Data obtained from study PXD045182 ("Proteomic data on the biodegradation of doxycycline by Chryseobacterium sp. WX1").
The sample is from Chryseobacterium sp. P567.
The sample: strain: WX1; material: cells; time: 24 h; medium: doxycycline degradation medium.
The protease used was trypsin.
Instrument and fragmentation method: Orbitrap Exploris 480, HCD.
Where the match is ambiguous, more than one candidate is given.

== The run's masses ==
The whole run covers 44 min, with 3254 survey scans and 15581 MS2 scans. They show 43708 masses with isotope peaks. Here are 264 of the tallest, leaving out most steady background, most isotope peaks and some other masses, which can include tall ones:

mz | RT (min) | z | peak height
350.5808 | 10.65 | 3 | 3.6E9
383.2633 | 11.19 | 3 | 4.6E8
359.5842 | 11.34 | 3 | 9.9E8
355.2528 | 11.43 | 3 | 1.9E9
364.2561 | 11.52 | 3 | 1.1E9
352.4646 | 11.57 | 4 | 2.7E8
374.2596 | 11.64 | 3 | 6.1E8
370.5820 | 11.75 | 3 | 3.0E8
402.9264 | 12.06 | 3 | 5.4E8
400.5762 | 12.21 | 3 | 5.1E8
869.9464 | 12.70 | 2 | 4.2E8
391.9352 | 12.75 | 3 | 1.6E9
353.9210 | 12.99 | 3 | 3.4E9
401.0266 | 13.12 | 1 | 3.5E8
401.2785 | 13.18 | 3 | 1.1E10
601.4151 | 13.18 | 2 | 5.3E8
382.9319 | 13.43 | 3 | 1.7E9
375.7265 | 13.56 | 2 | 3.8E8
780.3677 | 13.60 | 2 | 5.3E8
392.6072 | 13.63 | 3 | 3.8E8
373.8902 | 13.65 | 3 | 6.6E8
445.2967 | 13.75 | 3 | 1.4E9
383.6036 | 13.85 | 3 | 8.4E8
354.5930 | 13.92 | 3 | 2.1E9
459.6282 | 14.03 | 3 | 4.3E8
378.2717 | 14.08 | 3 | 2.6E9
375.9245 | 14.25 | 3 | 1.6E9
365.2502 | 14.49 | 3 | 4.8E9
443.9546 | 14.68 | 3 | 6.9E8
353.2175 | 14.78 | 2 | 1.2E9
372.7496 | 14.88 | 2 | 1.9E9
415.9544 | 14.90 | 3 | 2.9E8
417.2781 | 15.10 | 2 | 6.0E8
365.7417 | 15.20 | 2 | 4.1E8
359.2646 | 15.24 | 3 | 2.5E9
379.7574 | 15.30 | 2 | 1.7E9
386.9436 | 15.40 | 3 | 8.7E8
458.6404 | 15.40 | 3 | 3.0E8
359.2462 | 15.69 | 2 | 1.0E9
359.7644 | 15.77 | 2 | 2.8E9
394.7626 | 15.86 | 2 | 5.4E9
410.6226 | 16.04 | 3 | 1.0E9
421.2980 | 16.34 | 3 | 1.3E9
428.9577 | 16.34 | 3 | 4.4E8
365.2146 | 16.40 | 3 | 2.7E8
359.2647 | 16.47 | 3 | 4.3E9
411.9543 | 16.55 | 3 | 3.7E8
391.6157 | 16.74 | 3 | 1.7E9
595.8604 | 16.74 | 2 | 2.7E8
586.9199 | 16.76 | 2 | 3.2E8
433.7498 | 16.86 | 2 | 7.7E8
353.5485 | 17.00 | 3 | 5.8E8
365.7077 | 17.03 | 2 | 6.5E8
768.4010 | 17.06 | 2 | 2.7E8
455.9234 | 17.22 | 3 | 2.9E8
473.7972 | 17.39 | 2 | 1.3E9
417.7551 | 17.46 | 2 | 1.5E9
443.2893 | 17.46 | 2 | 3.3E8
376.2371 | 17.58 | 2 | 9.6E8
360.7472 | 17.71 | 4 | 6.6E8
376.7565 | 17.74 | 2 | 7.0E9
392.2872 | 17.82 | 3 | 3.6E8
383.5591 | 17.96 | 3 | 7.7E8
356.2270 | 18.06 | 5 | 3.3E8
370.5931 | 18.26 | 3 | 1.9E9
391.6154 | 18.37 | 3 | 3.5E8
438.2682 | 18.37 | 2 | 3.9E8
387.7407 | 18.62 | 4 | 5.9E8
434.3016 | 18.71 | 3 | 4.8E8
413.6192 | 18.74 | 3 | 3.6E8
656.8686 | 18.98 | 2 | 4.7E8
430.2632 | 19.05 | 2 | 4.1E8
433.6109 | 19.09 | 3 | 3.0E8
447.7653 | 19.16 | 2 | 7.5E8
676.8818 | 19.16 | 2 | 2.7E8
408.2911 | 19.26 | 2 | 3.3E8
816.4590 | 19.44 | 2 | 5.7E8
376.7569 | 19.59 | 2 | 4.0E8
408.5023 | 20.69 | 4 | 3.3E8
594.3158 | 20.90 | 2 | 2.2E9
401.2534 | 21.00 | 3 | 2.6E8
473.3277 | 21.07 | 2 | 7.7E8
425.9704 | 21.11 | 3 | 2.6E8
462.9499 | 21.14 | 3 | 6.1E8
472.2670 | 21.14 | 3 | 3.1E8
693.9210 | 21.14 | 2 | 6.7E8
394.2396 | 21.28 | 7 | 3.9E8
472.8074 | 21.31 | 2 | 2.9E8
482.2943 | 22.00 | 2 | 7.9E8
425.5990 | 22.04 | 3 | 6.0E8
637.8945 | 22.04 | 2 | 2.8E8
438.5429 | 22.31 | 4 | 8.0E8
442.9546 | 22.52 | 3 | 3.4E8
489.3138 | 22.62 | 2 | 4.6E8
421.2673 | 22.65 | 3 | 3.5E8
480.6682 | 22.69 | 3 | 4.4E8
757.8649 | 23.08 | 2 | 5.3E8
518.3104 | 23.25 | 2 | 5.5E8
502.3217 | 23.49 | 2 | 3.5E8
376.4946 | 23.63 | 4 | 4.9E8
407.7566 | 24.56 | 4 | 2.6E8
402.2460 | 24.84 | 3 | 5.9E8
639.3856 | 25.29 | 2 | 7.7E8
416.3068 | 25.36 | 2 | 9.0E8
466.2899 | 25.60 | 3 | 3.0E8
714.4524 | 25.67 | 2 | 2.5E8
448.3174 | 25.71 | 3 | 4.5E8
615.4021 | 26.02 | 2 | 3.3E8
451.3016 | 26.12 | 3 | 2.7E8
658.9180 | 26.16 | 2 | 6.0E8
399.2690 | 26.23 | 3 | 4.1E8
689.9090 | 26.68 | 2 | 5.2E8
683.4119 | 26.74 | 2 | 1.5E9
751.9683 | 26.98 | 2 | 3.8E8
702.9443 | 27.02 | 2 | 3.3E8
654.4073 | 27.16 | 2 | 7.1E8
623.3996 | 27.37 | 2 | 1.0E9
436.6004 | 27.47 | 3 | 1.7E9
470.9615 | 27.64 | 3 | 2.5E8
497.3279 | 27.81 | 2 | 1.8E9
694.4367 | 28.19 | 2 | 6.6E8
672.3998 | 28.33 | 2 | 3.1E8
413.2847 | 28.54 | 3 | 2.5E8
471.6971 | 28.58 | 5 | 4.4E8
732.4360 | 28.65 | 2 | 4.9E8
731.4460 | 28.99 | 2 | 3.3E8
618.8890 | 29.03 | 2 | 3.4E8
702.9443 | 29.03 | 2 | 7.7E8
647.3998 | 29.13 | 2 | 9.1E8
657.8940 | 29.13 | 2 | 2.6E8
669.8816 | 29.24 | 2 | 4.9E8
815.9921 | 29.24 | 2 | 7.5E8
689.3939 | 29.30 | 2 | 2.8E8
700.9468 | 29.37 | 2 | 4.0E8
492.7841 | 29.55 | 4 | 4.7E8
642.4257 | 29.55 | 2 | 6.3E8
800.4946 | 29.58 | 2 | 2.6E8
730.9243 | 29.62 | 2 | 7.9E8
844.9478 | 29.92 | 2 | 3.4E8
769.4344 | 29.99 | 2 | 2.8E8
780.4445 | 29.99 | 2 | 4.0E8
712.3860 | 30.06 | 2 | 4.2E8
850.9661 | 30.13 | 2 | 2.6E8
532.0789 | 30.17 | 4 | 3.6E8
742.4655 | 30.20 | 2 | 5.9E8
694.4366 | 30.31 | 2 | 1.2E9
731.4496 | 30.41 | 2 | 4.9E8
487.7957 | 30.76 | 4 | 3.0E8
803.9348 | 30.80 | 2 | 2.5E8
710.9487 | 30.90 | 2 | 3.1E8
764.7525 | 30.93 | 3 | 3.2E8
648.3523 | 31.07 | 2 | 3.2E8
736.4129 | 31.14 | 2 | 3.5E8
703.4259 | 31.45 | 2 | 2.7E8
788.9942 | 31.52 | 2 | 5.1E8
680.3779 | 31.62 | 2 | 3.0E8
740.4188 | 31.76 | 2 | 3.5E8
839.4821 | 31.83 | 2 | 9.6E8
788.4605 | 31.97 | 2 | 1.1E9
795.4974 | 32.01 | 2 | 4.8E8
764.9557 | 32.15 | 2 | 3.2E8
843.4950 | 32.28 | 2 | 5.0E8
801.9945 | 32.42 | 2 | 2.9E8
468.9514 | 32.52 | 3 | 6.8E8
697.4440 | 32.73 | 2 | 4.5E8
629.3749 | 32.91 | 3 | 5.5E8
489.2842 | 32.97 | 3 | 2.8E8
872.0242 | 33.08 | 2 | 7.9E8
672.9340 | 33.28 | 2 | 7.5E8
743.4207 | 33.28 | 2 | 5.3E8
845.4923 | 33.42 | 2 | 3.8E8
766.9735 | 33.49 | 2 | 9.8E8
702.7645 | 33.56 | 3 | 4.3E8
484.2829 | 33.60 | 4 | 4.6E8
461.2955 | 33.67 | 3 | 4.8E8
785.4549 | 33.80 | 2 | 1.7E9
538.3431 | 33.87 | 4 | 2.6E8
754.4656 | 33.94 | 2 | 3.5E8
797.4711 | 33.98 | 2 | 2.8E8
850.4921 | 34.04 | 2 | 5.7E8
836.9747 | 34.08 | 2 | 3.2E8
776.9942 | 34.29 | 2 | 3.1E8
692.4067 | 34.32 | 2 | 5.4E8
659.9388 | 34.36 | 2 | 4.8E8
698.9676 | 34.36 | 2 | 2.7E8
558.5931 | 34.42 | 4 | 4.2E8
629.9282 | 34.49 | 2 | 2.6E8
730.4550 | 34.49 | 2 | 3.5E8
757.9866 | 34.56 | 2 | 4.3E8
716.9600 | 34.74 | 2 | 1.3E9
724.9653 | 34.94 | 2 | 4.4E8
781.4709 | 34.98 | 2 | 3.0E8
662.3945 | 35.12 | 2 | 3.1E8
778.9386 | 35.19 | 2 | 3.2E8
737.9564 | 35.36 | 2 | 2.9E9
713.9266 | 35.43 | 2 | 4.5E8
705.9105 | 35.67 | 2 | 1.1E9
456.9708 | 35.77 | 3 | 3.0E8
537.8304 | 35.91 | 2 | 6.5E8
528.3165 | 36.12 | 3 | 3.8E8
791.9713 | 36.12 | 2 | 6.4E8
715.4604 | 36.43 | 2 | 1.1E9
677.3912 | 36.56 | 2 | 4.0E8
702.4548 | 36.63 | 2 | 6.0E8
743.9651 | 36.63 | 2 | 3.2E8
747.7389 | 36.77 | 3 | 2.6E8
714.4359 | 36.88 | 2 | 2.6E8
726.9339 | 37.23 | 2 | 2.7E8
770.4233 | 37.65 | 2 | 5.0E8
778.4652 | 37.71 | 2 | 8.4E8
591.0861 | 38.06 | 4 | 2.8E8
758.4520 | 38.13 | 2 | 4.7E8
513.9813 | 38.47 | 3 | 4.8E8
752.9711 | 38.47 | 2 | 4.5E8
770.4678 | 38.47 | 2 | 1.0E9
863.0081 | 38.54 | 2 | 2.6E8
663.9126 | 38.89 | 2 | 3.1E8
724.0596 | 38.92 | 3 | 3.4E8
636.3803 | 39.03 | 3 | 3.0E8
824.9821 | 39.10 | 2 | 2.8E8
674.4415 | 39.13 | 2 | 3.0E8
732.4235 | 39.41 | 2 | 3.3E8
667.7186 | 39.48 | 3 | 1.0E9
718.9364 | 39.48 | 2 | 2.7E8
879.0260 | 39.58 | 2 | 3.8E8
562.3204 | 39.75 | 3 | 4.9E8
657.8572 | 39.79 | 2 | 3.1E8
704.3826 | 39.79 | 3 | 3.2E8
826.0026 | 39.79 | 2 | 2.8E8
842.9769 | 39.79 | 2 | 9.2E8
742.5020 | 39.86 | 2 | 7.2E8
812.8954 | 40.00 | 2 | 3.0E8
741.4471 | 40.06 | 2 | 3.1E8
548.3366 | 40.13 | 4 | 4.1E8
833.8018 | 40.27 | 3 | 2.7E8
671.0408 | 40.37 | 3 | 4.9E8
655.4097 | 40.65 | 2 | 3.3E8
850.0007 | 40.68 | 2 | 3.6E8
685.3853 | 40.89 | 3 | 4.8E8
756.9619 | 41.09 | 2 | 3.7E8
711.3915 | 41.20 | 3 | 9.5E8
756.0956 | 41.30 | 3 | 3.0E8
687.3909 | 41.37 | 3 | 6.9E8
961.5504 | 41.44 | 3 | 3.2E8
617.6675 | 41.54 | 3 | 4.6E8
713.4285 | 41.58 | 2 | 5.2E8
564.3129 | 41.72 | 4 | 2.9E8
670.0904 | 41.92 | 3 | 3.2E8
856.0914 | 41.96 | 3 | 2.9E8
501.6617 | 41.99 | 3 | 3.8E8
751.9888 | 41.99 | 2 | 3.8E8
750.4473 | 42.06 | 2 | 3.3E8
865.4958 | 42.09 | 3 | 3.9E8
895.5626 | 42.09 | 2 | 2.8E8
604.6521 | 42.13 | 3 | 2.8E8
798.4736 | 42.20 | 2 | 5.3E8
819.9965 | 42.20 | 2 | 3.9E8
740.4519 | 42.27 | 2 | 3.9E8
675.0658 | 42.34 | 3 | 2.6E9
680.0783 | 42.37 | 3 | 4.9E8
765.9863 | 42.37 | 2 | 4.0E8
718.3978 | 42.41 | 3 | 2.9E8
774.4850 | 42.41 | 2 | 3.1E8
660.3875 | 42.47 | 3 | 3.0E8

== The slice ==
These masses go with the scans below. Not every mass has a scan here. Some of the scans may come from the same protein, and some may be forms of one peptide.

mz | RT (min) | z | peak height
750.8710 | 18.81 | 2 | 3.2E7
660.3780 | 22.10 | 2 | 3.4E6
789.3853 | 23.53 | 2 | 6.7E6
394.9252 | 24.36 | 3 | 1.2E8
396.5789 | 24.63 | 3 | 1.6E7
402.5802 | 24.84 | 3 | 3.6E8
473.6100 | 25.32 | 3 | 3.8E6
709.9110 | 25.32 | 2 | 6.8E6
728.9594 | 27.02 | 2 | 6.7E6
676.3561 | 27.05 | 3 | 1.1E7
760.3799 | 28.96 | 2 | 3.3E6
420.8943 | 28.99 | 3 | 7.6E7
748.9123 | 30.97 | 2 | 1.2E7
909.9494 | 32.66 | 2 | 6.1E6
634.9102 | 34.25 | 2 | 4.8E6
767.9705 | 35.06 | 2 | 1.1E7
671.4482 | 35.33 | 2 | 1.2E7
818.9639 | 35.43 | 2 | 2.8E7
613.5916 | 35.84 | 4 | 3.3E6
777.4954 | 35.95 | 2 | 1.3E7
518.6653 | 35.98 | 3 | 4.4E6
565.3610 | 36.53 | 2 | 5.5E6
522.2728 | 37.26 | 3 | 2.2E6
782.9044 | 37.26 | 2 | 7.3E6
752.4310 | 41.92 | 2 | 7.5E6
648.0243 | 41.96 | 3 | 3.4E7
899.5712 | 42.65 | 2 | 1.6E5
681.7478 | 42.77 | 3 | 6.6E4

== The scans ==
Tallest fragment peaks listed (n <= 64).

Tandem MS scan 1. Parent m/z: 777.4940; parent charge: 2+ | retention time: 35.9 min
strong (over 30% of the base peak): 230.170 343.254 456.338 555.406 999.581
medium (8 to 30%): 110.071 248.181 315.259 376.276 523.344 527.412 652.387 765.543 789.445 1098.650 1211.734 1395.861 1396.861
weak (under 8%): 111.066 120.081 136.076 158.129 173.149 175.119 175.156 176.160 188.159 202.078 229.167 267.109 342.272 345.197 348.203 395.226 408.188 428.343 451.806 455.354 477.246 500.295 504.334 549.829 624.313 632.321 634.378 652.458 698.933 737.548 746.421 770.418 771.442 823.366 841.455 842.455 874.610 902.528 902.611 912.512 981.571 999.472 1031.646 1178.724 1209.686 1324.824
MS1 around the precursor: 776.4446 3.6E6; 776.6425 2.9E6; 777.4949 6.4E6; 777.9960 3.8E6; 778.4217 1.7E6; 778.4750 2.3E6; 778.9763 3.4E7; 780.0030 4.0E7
Peptide call: [+229.1629]-ILVPIHEFK[+229.1629] (confident)
Protein: Class I SAM-dependent RNA methyltransferase (EG352_21880, A0AAD0YZI5, Chryseobacterium indologenes)
Peak identities:
y_1 376.276
y_2 523.344
y_3 652.387
y_4 789.445
y_4(2+) 395.226
y_5 902.528
y_6 999.581
y_6(2+) 500.295
y_7 1098.650
y_7(2+) 549.829
y_8 1211.734
b_1 343.254
b_2 456.338
b_3 555.406
b_4 652.458
b_5 765.543
b_6(2+) 451.806
b_7 1031.646
b_8 1178.724
y_3-18 634.378
y_4-18 771.442
y_6-18 981.571
a_1 315.259
a_2 428.343
a_3 527.412
a_5 737.548
int(HE) 267.109
int(PIH) 348.203
int(PIHE) 477.246
int(PIHEF) 624.313
immonium H 110.071
immonium F 120.081
tag ion 230.170

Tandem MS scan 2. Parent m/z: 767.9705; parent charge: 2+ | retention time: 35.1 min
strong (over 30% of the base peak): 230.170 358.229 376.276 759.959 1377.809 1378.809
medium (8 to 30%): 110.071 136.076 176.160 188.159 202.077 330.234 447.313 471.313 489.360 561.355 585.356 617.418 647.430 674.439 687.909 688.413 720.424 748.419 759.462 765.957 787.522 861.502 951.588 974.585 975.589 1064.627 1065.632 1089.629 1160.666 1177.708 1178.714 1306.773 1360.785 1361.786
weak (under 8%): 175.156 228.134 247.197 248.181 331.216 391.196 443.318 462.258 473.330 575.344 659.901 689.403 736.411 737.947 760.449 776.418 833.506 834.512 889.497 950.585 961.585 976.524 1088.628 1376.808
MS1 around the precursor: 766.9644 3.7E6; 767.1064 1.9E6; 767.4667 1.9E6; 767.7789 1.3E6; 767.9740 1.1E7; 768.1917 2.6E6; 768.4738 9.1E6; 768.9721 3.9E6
Peptide call: [+229.1629]-QLNYLLNAK[+229.1629] (confident)
Protein: Aromatic amino acid lyase (EU348_12955, A0A411DNT8, Chryseobacterium indologenes)
Peak identities:
y_1 376.276
y_2 447.313
y_3 561.355
y_4 674.439
y_5 787.522
y_6 950.585
y_7 1064.627
y_8 1177.708
b_1 358.229
b_2 471.313
b_3 585.356
b_4 748.419
b_5 861.502
b_6 974.585
b_7 1088.628
a_1 330.234
a_2 443.318
a_4 720.424
a_5 833.506
precursor-17(2+) 759.462
int(LNY) 391.196
immonium Y 136.076
tag ion 230.170
a_5 iso1 834.512

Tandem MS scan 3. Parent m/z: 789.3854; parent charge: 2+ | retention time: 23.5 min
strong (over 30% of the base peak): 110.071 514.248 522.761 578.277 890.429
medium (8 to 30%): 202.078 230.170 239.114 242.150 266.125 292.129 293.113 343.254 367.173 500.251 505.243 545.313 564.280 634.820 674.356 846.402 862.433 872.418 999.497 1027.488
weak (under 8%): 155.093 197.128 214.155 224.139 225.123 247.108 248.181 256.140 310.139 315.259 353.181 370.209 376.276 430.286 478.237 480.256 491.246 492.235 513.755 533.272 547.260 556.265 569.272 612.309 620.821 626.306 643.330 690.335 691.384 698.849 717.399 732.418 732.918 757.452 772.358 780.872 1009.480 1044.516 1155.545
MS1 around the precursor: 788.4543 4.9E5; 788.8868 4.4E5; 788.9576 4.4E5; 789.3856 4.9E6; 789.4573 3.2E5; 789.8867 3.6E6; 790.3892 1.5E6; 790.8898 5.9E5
Peptide call: [+229.1629]-ISDEDTHQLQY (confident)
Protein: Aromatic amino acid lyase (EU348_12955, A0A411DNT8, Chryseobacterium indologenes)
Peak identities:
y_2 310.139
b_1 343.254
b_2 430.286
b_3 545.313
b_4 674.356
b_6 890.429
b_7 1027.488
b_7(2+) 514.248
b_8 1155.545
b_8(2+) 578.277
b_9(2+) 634.820
b_10(2+) 698.849
y_2-18 292.129
y_2-17 293.113
y_4-18 533.272
y_6-17 772.358
b_6-18 872.418
b_7-18 1009.480
b_7-18(2+) 505.243
b_8-18(2+) 569.272
b_9-17(2+) 626.306
b_10-17(2+) 690.335
a_1 315.259
a_6 862.433
a_7 999.497
precursor-17(2+) 780.872
int(QL-28) 214.155
int(TH) 239.114
int(QL) 242.150
int(HQ) 266.125
int(THQ) 367.173
int(QLQ) 370.209
int(THQL) 480.256
immonium H 110.071
tag ion 230.170

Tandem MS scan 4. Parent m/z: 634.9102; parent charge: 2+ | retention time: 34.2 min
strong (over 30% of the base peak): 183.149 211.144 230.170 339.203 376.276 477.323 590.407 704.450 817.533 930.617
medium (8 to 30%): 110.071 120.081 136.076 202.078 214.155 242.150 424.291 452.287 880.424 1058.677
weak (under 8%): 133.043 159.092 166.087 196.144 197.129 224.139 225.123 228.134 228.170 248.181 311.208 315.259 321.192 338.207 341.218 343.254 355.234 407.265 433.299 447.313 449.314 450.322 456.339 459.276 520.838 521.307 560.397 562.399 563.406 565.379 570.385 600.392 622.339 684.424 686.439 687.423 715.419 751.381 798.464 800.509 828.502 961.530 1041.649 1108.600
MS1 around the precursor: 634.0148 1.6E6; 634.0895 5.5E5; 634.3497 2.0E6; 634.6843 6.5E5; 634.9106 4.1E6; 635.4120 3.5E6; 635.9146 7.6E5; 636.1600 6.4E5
Peptide call: PLQIINLTK[+229.1629] (confident)
Protein: ATP-binding cassette domain-containing protein (EG352_08310, A0A4U8VK90, Chryseobacterium indologenes)
Peak identities:
y_1 376.276
y_2 477.323
y_3 590.407
y_4 704.450
y_5 817.533
y_6 930.617
y_7 1058.677
b_2 211.144
b_3 339.203
b_4 452.287
y_4-18 686.439
y_4-17 687.423
y_5-17 800.509
y_7-17 1041.649
y_7-18(2+) 520.838
b_3-18 321.192
a_2 183.149
a_3 311.208
a_4 424.291
int(LQ-28) 214.155
int(IN) 228.134
int(LQ) 242.150
int(IIN) 341.218
int(LQI) 355.234
tag ion 230.170

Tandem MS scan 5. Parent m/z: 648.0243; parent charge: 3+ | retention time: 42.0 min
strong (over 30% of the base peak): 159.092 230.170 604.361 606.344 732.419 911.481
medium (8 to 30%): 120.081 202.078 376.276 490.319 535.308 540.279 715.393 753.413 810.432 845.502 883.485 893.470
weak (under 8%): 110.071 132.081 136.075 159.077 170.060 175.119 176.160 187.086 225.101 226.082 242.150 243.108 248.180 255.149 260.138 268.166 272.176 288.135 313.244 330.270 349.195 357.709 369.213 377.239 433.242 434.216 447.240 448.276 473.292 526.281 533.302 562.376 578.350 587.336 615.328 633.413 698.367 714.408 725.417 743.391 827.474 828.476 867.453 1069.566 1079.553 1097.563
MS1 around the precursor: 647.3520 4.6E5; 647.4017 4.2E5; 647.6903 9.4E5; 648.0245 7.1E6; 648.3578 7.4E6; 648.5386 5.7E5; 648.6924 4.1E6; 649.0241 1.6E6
Peptide call: [+229.1629]-FASAFGTWLQNNK[+229.1629] (confident)
Protein: Phosphoglucosamine mutase (glmM, A0AAJ1R2K2, Chryseobacterium gambrini)
Peak identities:
y_1 376.276
y_2 490.319
y_3 604.361
y_4 732.419
y_5 845.502
b_1 377.239
b_2 448.276
b_3 535.308
b_4 606.344
b_5 753.413
b_6 810.432
b_7 911.481
b_8 1097.563
y_2-17 473.292
y_3-17 587.336
y_4-18 714.408
y_4-17 715.393
y_5-17 828.476
b_7-18 893.470
b_8-18 1079.553
a_4 578.350
a_5 725.417
a_7 883.485
a_8 1069.566
int(AS) 159.077
int(LQ) 242.150
int(QN) 243.108
int(TW-28) 260.138
int(TW) 288.135
immonium F 120.081
immonium W 159.092
tag ion 230.170

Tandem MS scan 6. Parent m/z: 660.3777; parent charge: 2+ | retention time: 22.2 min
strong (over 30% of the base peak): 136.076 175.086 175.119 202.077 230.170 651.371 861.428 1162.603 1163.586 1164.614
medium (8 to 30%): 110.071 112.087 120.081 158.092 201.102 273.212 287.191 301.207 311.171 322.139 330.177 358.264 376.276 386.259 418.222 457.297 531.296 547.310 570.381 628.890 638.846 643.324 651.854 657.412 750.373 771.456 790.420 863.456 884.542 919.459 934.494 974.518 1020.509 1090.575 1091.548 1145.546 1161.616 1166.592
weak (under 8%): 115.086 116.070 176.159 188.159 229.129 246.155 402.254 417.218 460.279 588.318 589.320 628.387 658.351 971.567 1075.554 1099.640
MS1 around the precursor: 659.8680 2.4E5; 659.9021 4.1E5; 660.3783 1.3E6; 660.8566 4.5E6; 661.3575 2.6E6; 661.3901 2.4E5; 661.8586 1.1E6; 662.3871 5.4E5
Peptide call: [+229.1629]-GVAISNLSSSR (confident)
Protein: Phosphoglucosamine mutase (glmM, A0AAJ1R2K2, Chryseobacterium gambrini)
Peak identities:
y_1 175.119
y_7 750.373
y_8 863.456
y_9 934.494
b_1 287.191
b_2 386.259
b_3 457.297
b_4 570.381
b_5 657.412
b_6 771.456
b_7 884.542
b_8 971.567
y_1-17 158.092
a_2 358.264
precursor-18(2+) 651.371
immonium R-17 112.087
tag ion 230.170

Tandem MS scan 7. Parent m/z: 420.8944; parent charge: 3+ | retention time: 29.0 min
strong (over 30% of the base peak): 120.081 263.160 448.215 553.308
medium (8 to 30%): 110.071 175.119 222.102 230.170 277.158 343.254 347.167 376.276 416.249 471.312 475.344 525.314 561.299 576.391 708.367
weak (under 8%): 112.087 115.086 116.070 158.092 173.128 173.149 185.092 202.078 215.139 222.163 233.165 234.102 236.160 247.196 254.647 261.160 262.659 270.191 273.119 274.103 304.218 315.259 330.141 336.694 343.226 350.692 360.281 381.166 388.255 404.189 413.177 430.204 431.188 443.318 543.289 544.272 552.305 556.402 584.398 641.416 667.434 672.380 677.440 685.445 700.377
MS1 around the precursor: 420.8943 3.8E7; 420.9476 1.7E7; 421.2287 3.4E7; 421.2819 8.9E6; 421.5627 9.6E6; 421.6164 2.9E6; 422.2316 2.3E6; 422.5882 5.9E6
Peptide call: [+229.1629]-WHFLTGDR (confident)
Protein: a variant or close relative of SCO family protein (EU348_12605, A0A411DU77, Chryseobacterium indologenes)
Peak identities:
y_1 175.119
y_3 347.167
y_4 448.215
y_5 561.299
y_6 708.367
b_1 416.249
b_2 553.308
b_2(2+) 277.158
b_3 700.377
b_3(2+) 350.692
y_1-17 158.092
y_2-17 273.119
y_3-17 330.141
y_4-18 430.204
y_4-17 431.188
y_5-18 543.289
y_5-17 544.272
a_1 388.255
a_2 525.314
a_3 672.380
int(LT) 215.139
int(FL-28) 233.165
int(FL) 261.160
int(TGD) 274.103
immonium H 110.071
immonium R-17 112.087
immonium F 120.081
tag ion 230.170

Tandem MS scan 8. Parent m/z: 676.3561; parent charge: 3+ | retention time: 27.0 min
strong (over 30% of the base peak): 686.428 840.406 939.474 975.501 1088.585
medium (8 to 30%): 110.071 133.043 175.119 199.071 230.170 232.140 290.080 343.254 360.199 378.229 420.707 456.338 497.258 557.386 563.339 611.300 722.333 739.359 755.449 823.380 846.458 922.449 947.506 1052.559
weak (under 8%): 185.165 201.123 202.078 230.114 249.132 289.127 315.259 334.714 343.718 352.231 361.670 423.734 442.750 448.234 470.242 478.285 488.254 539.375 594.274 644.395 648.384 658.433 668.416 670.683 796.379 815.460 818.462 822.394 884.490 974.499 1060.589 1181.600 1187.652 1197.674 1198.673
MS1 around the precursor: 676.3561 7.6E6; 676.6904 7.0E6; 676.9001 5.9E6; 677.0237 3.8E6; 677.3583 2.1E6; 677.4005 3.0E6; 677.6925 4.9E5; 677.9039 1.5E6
Peptide call: [+229.1629]-ILTEC[+57.0215]ELVTQNHQGR (confident)
Protein: ArsR family transcriptional regulator (EU348_05350, A0A411DJV1, Chryseobacterium indologenes)
Peak identities:
y_1 175.119
y_2 232.140
y_3 360.199
y_4 497.258
y_4(2+) 249.132
y_5 611.300
y_6 739.359
y_7 840.406
y_7(2+) 420.707
y_8 939.474
y_8(2+) 470.242
y_9 1052.559
y_10 1181.600
b_1 343.254
b_2 456.338
b_3 557.386
b_4 686.428
b_5 846.458
b_6 975.501
b_7 1088.585
b_8 1187.652
y_5-17 594.274
y_6-17 722.333
y_6-17(2+) 361.670
y_7-18 822.394
y_7-17 823.380
y_8-17 922.449
b_3-18 539.375
b_4-18 668.416
a_1 315.259
a_4 658.433
a_5 818.462
a_6 947.506
a_7 1060.589
precursor-17(3+) 670.683
int(VT) 201.123
int(TQ) 230.114
int(EC[+57.0215]) 290.080
immonium H 110.071
immonium C(cam) 133.043
tag ion 230.170

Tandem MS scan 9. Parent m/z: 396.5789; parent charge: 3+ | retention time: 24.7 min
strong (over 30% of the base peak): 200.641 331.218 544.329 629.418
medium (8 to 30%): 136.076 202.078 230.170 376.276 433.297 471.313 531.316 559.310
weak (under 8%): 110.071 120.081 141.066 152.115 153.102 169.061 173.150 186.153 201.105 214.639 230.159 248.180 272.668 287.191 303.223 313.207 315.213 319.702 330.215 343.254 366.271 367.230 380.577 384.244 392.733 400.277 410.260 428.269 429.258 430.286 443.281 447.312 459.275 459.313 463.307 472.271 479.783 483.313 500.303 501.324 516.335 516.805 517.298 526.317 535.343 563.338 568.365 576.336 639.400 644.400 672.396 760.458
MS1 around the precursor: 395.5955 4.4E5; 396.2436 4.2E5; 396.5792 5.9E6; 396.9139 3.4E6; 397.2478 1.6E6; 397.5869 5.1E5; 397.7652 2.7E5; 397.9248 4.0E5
Peptide call: [+229.1629]-TPMLT[-18.0106]GK[+229.1629] (probable)
Protein: SCO family protein (EU348_12605, A0A411DU77, Chryseobacterium indologenes)
Peak identities:
y_1 376.276
y_2 433.297
y_3 516.335
y_4 629.418
y_4(2+) 315.213
y_5 760.458
y_6(2+) 429.258
b_1 331.218
b_2 428.269
b_3 559.310
b_4 672.396
b_2-18 410.260
a_1 303.223
a_2 400.277
a_3 531.316
a_4 644.400
int(T[-18.0106]G) 141.066
tag ion 230.170

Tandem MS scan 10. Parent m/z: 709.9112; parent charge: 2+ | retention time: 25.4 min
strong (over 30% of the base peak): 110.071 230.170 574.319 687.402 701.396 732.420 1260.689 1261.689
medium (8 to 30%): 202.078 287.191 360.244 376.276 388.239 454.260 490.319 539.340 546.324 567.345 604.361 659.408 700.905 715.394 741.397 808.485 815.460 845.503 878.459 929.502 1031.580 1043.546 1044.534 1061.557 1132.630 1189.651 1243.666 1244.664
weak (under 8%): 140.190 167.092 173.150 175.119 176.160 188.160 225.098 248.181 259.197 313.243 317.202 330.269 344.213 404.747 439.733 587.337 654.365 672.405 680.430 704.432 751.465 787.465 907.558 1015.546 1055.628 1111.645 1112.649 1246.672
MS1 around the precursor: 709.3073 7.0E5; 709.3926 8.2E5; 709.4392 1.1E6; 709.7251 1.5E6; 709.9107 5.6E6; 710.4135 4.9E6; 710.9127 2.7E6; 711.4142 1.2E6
Compared with scan 5, the neutral mass is about 523.24 Da lighter. Shared peaks include that scan's y_1, y_2, y_3, y_4 and y_5. Shifted by that mass: that scan's b_6 to 287.191 (b_1 here), b_7 to 388.239 (b_2 here), b_8 to 574.319 (b_3 here).
Peptide call: [+229.1629]-GTWLQNNK[+229.1629] (confident)
Protein: Phosphoglucosamine mutase (glmM, A0AAJ1R2K2, Chryseobacterium gambrini)
Peak identities:
y_1 376.276
y_2 490.319
y_3 604.361
y_4 732.420
y_5 845.503
y_6 1031.580
y_7 1132.630
b_1 287.191
b_2 388.239
b_3 574.319
b_4 687.402
b_5 815.460
b_6 929.502
b_7 1043.546
y_3-17 587.337
y_4-17 715.394
a_1 259.197
a_2 360.244
a_3 546.324
a_4 659.408
a_5 787.465
a_7 1015.546
precursor-18(2+) 700.905
precursor-17(2+) 701.396
tag ion 230.170

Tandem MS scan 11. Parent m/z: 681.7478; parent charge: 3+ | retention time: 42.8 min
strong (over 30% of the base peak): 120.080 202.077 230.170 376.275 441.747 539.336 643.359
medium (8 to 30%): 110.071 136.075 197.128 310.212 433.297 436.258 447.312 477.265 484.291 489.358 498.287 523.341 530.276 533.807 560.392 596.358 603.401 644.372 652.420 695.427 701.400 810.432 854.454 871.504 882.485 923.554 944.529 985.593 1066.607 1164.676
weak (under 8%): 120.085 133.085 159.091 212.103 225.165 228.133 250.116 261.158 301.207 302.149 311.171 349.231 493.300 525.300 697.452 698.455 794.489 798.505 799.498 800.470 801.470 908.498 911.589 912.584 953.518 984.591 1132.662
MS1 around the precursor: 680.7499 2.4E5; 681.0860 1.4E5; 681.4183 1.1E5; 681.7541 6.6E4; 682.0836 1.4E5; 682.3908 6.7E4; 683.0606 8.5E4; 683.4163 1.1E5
Peptide call: [+229.1629]-DSLVGVALFLTHLAK[+229.1629] selected as M+1 (probable)
Protein: Phosphoglucosamine mutase (glmM, A0AAJ1R2K2, Chryseobacterium gambrini)
Peak identities:
y_1 376.275
y_2 447.312
y_3 560.392
y_4 697.452
y_4(2+) 349.231
y_5 798.505
y_6 911.589
b_4 644.372
b_5 701.400
b_6 800.470
b_7 871.504
b_8 984.591
int(GVA) 228.133
immonium H 110.071
immonium F 120.080
tag ion 230.170
y_4 iso1 698.455
b_6 iso1 801.470
y_6 iso1 912.584
b_8 iso1 985.593

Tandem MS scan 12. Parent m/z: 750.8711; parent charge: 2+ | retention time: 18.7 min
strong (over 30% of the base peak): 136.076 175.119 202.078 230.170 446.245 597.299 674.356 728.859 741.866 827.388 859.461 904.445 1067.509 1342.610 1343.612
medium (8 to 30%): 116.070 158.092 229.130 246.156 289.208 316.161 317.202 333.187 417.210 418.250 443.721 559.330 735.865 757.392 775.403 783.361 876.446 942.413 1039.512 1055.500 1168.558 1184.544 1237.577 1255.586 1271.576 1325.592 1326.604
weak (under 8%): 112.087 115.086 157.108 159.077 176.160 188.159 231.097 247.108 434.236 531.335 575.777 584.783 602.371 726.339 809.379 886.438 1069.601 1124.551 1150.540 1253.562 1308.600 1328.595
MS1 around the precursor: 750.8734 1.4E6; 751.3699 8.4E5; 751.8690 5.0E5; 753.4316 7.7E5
Peptide call: [+229.1629]-SELDTEYTSAR (confident)
Protein: DUF4199 domain-containing protein (EU348_11400, A0A411DN55, Chryseobacterium indologenes)
Peak identities:
y_1 175.119
y_2 246.156
y_3 333.187
y_4 434.236
y_5 597.299
y_6 726.339
y_7 827.388
y_8 942.413
y_9 1055.500
y_10 1184.544
b_1 317.202
b_2 446.245
b_3 559.330
b_4 674.356
b_5 775.403
b_6 904.445
b_7 1067.509
b_8 1168.558
b_9 1255.586
y_1-18 157.108
y_1-17 158.092
y_2-17 229.130
y_3-17 316.161
y_4-17 417.210
y_7-18 809.379
b_5-18 757.392
b_6-18 886.438
b_8-18 1150.540
b_9-18 1237.577
a_1 289.208
a_2 418.250
a_3 531.335
a_6 876.446
a_7 1039.512
precursor-18(2+) 741.866
int(SA) 159.077
int(TE) 231.097
immonium R-17 112.087
immonium Y 136.076
tag ion 230.170

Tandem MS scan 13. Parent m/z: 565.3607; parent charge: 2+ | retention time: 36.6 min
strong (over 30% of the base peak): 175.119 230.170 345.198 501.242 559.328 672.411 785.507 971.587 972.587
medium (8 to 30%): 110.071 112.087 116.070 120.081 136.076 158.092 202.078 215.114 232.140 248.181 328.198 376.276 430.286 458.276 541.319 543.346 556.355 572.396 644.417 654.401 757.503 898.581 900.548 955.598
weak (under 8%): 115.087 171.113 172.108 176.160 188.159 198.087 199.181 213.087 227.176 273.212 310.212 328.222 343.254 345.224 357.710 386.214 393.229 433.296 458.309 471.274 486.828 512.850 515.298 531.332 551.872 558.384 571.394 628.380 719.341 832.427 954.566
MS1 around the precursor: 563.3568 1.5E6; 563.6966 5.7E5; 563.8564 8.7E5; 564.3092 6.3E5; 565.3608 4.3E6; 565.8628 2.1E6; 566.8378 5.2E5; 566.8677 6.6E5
Peptide call: [+229.1629]-DLTLIIGR (confident)
Protein: a variant or close relative of Phosphoglucosamine mutase (glmM, A0AAJ1R2K2, Chryseobacterium gambrini)
Peak identities:
y_1 175.119
y_2 232.140
y_3 345.224
y_4 458.309
y_5 571.394
b_1 345.198
b_2 458.276
b_3 559.328
b_4 672.411
b_6 898.581
b_7 955.598
y_1-17 158.092
y_2-17 215.114
y_3-17 328.198
b_3-18 541.319
b_4-18 654.401
a_2 430.286
a_3 531.332
a_4 644.417
precursor-18(2+) 556.355
int(IG) 171.113
int(LI-28) 199.181
int(LI) 227.176
int(LTL-18) 310.212
int(LTL) 328.222
immonium R-17 112.087
tag ion 230.170

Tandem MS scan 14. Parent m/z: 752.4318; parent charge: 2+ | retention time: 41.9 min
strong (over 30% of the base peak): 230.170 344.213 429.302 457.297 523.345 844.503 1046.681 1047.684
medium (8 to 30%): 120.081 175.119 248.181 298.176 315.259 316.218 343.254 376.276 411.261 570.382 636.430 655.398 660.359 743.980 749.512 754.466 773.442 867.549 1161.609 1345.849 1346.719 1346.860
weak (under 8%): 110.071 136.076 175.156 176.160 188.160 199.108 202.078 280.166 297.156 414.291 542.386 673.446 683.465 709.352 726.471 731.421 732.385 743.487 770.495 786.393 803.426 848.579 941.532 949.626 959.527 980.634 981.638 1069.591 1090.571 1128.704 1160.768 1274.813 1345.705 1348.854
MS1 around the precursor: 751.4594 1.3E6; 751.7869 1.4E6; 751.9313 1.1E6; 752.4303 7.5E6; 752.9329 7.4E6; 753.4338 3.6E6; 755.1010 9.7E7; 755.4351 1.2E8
Peptide call: [+229.1629]-IAMDLPAQLFR (possible) / [+229.1629]-IAMDLPAQIFR (possible)
The I/L forms fit the peaks equally well.
Protein: Class I SAM-dependent RNA methyltransferase (EG352_21880, A0AAD0YZI5, Chryseobacterium indologenes)
Peak identities, taking the likeliest candidate:
y_1 175.119
y_6 731.421
y_7 844.503
y_8 959.527
y_9 1090.571
y_10 1161.609
b_1 343.254
b_2 414.291
b_4 660.359
b_5 773.442
b_7 941.532
b_8 1069.591
a_1 315.259
immonium F 120.081
tag ion 230.170

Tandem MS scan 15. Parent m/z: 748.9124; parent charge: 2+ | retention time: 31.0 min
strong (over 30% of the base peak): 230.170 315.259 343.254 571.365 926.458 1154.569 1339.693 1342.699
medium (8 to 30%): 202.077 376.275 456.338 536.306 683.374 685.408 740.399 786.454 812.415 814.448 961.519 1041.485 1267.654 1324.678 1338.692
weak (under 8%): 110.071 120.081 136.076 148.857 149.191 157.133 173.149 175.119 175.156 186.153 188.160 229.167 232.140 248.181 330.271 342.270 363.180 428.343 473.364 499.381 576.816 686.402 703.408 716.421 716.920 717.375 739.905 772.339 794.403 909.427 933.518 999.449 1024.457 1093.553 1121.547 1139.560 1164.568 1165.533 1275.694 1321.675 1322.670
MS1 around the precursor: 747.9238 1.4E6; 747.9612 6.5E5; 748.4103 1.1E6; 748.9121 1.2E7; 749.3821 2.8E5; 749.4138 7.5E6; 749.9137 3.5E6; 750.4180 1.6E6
Peptide call: [+229.1629]-IIDNEFC[+57.0215]K[+229.1629] (confident)
Protein: TIR domain-containing protein (SAMN05421785_101666, A0A1N7KQP3, Chryseobacterium gambrini)
Peak identities:
y_1 376.275
y_2 536.306
y_3 683.374
y_4 812.415
y_5 926.458
y_6 1041.485
y_7 1154.569
b_1 343.254
b_2 456.338
b_3 571.365
b_4 685.408
b_5 814.448
b_6 961.519
b_7 1121.547
y_4-18 794.403
y_5-17 909.427
y_6-17 1024.457
a_1 315.259
a_2 428.343
a_5 786.454
a_6 933.518
a_7 1093.553
precursor-18(2+) 739.905
precursor-17(2+) 740.399
immonium F 120.081
tag ion 230.170

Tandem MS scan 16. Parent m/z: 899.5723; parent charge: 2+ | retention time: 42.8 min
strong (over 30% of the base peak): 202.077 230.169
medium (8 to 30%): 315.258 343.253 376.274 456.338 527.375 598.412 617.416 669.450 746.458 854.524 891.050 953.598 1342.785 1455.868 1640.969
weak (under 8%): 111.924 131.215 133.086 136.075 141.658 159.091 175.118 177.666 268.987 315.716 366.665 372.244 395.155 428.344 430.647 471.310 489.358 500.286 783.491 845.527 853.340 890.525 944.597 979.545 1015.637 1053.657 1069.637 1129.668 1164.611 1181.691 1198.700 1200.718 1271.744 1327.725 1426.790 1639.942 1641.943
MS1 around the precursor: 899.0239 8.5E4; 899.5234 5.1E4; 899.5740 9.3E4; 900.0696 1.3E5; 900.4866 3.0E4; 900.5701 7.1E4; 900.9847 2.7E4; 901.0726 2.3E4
Peptide call: [+229.1629]-LIAAANAVVEQLK[+229.1629] (probable)
Protein: Large ribosomal subunit protein bL9 (rplI, A0A411DL22, Chryseobacterium indologenes)
Peak identities:
y_1 376.274
y_2 489.358
y_3 617.416
y_4 746.458
y_5 845.527
y_6 944.597
y_7 1015.637
y_8 1129.668
y_9 1200.718
y_10 1271.744
y_11 1342.785
y_12 1455.868
b_1 343.253
b_2 456.338
b_3 527.375
b_4 598.412
b_5 669.450
b_6 783.491
b_7 854.524
b_8 953.598
a_1 315.258
a_2 428.344
precursor-17(2+) 891.050
tag ion 230.169

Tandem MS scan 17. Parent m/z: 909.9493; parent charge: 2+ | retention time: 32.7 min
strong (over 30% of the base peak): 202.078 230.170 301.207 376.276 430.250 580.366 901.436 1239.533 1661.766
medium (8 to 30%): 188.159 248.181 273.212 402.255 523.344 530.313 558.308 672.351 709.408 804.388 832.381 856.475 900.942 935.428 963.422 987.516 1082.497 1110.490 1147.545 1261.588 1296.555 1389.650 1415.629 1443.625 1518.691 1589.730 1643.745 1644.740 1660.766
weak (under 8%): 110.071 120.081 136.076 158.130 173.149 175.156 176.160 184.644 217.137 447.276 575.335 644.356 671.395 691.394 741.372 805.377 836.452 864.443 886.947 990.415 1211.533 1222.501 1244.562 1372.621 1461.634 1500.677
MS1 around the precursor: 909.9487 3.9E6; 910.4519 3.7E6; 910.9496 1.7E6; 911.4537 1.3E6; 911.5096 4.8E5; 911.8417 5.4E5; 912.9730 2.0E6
Peptide call: [+229.1629]-AEQNC[+57.0215]MFEGFK[+229.1629] (confident)
Protein: Uncharacterized protein (EU348_07950, A0A411DL69, Chryseobacterium indologenes)
Peak identities:
y_1 376.276
y_2 523.344
y_3 580.366
y_4 709.408
y_5 856.475
y_6 987.516
y_7 1147.545
y_8 1261.588
y_9 1389.650
y_10 1518.691
b_1 301.207
b_2 430.250
b_3 558.308
b_4 672.351
b_5 832.381
b_6 963.422
b_7 1110.490
b_8 1239.533
b_9 1296.555
b_10 1443.625
y_4-18 691.394
y_8-17 1244.562
y_9-17 1372.621
y_10-18 1500.677
b_8-17 1222.501
a_1 273.212
a_2 402.255
a_3 530.313
a_4 644.356
a_5 804.388
a_6 935.428
a_7 1082.497
a_8 1211.533
a_10 1415.629
precursor-18(2+) 900.942
precursor-17(2+) 901.436
immonium F 120.081
tag ion 230.170

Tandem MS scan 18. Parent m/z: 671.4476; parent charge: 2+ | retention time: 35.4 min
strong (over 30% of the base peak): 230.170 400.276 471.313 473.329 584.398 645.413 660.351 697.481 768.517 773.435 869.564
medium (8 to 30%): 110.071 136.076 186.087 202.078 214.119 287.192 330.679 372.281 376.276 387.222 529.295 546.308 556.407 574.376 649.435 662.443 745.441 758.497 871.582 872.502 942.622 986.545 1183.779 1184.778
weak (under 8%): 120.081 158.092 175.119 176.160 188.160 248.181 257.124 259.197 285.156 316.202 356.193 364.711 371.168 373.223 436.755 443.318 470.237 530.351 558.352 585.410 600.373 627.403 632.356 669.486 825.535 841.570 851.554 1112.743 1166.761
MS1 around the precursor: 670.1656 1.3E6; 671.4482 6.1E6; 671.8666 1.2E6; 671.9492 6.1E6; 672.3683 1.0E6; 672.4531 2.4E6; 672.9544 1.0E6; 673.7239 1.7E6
Peptide call: [+229.1629]-GIALLATPK[+229.1629] (confident)
Protein: Large ribosomal subunit protein bL9 (rplI, A0A411DL22, Chryseobacterium indologenes)
Peak identities:
y_1 376.276
y_2 473.329
y_3 574.376
y_4 645.413
y_5 758.497
y_6 871.582
y_7 942.622
b_1 287.192
b_2 400.276
b_3 471.313
b_4 584.398
b_5 697.481
b_6 768.517
b_7 869.564
y_4-18 627.403
b_7-18 851.554
a_1 259.197
a_2 372.281
a_3 443.318
a_5 669.486
a_7 841.570
precursor-18(2+) 662.443
tag ion 230.170

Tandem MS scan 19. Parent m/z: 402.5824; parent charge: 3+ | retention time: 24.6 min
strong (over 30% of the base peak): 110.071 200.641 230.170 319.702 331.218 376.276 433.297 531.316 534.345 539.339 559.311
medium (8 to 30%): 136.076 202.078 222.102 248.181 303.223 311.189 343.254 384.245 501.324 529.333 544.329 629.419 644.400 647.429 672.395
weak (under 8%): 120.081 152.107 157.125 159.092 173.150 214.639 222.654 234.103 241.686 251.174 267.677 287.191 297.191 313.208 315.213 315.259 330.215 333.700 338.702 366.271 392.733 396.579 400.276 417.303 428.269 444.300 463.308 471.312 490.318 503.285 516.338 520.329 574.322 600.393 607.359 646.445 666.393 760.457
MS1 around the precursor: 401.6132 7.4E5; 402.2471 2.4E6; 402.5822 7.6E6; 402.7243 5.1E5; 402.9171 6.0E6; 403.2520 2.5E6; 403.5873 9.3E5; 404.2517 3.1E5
Against scan 9, the neutral mass is about 18.01 Da heavier. The peaks in common include scan 9's b_1, b_2, b_3, b_4, y_1 and y_2. Shifted by that mass: scan 9's y_3 to 534.345, y_4 to 647.429.
Peptide call: [+229.1629]-TPMLTGK[+229.1629] (probable)
Protein: SCO family protein (EU348_12605, A0A411DU77, Chryseobacterium indologenes)
Peak identities:
y_1 376.276
y_2 433.297
y_3 534.345
y_3(2+) 267.677
y_4 647.429
b_1 331.218
b_2 428.269
b_3 559.311
b_4 672.395
y_3-18 516.338
y_4-18 629.419
y_4-18(2+) 315.213
y_5-18 760.457
a_1 303.223
a_2 400.276
a_3 531.316
a_4 644.400
precursor-18(3+) 396.579
tag ion 230.170

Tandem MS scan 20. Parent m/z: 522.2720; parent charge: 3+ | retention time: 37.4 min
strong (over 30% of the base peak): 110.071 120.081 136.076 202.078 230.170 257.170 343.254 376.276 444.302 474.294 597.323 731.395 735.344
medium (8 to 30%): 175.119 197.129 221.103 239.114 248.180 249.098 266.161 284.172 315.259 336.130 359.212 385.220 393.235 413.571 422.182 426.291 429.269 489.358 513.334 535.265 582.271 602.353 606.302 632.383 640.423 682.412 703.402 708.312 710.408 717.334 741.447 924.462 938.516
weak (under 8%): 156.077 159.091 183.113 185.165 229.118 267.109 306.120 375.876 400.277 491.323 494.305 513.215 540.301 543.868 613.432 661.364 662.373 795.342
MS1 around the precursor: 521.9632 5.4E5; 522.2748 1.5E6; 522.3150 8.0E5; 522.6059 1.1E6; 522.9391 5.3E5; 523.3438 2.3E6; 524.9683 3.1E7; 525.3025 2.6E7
Peptide call: [+229.1629]-IMQEVEALC[+57.0215]SR (confident)
Protein: ATP-binding cassette domain-containing protein (EG352_08310, A0A4U8VK90, Chryseobacterium indologenes)
Peak identities:
y_1 175.119
y_3 422.182
y_4 535.265
y_5 606.302
y_6 735.344
b_1 343.254
b_2 474.294
b_3 602.353
b_4 731.395
y_6-18 717.334
a_1 315.259
a_4 703.402
tag ion 230.170

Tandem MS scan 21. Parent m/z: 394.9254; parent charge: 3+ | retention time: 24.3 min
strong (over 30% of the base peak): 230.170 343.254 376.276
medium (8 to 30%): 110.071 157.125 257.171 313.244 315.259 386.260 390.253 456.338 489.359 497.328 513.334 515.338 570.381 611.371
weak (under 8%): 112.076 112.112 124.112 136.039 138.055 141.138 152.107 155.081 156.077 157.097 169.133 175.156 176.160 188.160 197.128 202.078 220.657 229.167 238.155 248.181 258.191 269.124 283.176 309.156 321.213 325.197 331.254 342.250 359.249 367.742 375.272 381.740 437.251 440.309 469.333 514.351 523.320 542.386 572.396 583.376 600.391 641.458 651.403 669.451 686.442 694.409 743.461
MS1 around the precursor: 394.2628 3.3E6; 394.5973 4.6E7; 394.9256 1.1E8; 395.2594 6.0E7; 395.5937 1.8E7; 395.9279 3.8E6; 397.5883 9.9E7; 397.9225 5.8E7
Peptide call: [+229.1629]-IPGNT[-18.0106]IK[+229.1629] (probable)
Protein: Large ribosomal subunit protein bL9 (rplI, A0A411DL22, Chryseobacterium indologenes)
Peak identities:
y_1 376.276
y_2 489.359
y_3 572.396
y_4 686.442
y_5 743.461
b_1 343.254
b_2 440.309
b_3 497.328
b_4 611.371
b_5 694.409
y_1-17 359.249
a_1 315.259
a_3 469.333
a_4 583.376
int(PG) 155.081
int(T[-18.0106]I-28) 169.133
int(T[-18.0106]I) 197.128
int(PGN) 269.124
tag ion 230.170

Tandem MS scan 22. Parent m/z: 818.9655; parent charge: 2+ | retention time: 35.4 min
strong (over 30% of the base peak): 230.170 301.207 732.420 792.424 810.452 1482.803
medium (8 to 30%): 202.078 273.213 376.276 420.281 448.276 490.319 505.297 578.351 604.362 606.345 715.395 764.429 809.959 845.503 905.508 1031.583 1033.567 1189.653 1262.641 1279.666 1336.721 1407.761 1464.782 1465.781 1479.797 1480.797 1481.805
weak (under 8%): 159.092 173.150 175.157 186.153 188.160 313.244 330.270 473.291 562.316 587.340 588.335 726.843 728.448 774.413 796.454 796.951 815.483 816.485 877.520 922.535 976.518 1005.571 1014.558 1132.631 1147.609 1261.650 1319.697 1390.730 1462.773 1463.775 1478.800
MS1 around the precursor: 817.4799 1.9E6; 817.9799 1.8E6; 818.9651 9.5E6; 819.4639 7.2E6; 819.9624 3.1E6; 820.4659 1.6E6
Relative to scan 10, this peptide measures about 218.11 Da heavier. Recurring here: that scan's y_1, y_2, y_3, y_4, y_5, y_6 and y_7. Moved by the same mass: that scan's b_1 to 505.297 (b_3 here), b_2 to 606.345 (b_4 here), b_3 to 792.424 (b_5 here), b_4 to 905.508 (b_6 here), b_5 to 1033.567 (b_7 here).
Peptide call: [+229.1629]-AFGTWLQNNK[+229.1629] (confident)
Protein: Phosphoglucosamine mutase (glmM, A0AAJ1R2K2, Chryseobacterium gambrini)
Peak identities:
y_1 376.276
y_2 490.319
y_3 604.362
y_4 732.420
y_5 845.503
y_6 1031.583
y_7 1132.631
y_8 1189.653
y_9 1336.721
b_1 301.207
b_2 448.276
b_3 505.297
b_4 606.345
b_5 792.424
b_6 905.508
b_7 1033.567
b_8 1147.609
b_9 1261.650
y_2-17 473.291
y_3-17 587.340
y_4-17 715.395
y_6-17 1014.558
y_9-17 1319.697
b_4-18 588.335
b_5-18 774.413
a_1 273.213
a_2 420.281
a_4 578.351
a_5 764.429
a_7 1005.571
precursor-18(2+) 809.959
precursor-17(2+) 810.452
immonium W 159.092
tag ion 230.170

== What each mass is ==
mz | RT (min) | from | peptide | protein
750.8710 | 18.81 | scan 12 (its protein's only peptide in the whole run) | [+229.1629]-SELDTEYTSAR | DUF4199 domain-containing protein (A0A411DN55) (rests on one peptide)
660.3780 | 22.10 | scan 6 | [+229.1629]-GVAISNLSSSR | glmM
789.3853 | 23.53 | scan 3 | [+229.1629]-ISDEDTHQLQY | Aromatic amino acid lyase (A0A411DNT8)
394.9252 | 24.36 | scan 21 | [+229.1629]-IPGNT[-18.0106]IK[+229.1629] | rplI
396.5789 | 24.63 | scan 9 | [+229.1629]-TPMLT[-18.0106]GK[+229.1629] | SCO family protein (A0A411DU77)
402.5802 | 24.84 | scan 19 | [+229.1629]-TPMLTGK[+229.1629] | SCO family protein (A0A411DU77)
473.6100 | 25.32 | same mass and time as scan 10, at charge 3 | [+229.1629]-GTWLQNNK[+229.1629] | glmM
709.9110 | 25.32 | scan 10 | [+229.1629]-GTWLQNNK[+229.1629] | glmM
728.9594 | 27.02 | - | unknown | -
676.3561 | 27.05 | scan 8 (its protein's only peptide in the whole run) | [+229.1629]-ILTEC[+57.0215]ELVTQNHQGR | ArsR family transcriptional regulator (A0A411DJV1) (rests on one peptide)
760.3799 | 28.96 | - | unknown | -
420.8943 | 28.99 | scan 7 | [+229.1629]-WHFLTGDR | a variant or close relative of SCO family protein (A0A411DU77)
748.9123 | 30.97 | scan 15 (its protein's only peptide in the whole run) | [+229.1629]-IIDNEFC[+57.0215]K[+229.1629] | TIR domain-containing protein (A0A1N7KQP3) (rests on one peptide)
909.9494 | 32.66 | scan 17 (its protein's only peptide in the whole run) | [+229.1629]-AEQNC[+57.0215]MFEGFK[+229.1629] | Uncharacterized protein (A0A411DL69) (rests on one peptide)
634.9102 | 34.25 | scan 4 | PLQIINLTK[+229.1629] | ATP-binding cassette domain-containing protein (A0A4U8VK90)
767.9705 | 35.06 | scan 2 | [+229.1629]-QLNYLLNAK[+229.1629] | Aromatic amino acid lyase (A0A411DNT8)
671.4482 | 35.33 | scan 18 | [+229.1629]-GIALLATPK[+229.1629] | rplI
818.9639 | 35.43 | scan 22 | [+229.1629]-AFGTWLQNNK[+229.1629] | glmM
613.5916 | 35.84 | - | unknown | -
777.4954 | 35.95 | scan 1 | [+229.1629]-ILVPIHEFK[+229.1629] | Class I SAM-dependent RNA methyltransferase (A0AAD0YZI5)
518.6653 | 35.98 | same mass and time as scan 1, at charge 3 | [+229.1629]-ILVPIHEFK[+229.1629] | Class I SAM-dependent RNA methyltransferase (A0AAD0YZI5)
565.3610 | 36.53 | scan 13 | [+229.1629]-DLTLIIGR | a variant or close relative of glmM
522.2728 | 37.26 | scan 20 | [+229.1629]-IMQEVEALC[+57.0215]SR | ATP-binding cassette domain-containing protein (A0A4U8VK90)
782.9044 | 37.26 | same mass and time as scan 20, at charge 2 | [+229.1629]-IMQEVEALC[+57.0215]SR | ATP-binding cassette domain-containing protein (A0A4U8VK90)
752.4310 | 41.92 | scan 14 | [+229.1629]-IAMDLPAQLFR (I or L uncertain) | Class I SAM-dependent RNA methyltransferase (A0AAD0YZI5)
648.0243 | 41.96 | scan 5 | [+229.1629]-FASAFGTWLQNNK[+229.1629] | glmM
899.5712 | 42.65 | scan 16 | [+229.1629]-LIAAANAVVEQLK[+229.1629] | rplI
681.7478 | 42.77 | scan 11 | [+229.1629]-DSLVGVALFLTHLAK[+229.1629] selected as M+1 | glmM

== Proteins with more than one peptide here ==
- Scans 1 and 14: 2 peptides of Class I SAM-dependent RNA methyltransferase (EG352_21880, A0AAD0YZI5, Chryseobacterium indologenes). These scans cover residues 61-69 and 214-224 of its 389 residues.
- Scans 2 and 3: 2 peptides of Aromatic amino acid lyase (EU348_12955, A0A411DNT8, Chryseobacterium indologenes). These scans cover residues 64-74 and 364-372 of its 507 residues.
- Scans 4 and 20: 2 peptides of ATP-binding cassette domain-containing protein (EG352_08310, A0A4U8VK90, Chryseobacterium indologenes). These scans cover residues 2-10 and 187-197 of its 234 residues.
- Scans 5, 6, 10, 11, 13 and 22: 6 peptides of Phosphoglucosamine mutase (glmM, A0AAJ1R2K2, Chryseobacterium gambrini) or of its close relatives.
- Scans 7, 9 and 19: 2 peptides of SCO family protein (EU348_12605, A0A411DU77, Chryseobacterium indologenes) or of its close relatives.
- Scans 16, 18 and 21: 3 peptides of Large ribosomal subunit protein bL9 (rplI, A0A411DL22, Chryseobacterium indologenes). These scans cover residues 34-42, 61-73 and 116-122 of its 165 residues.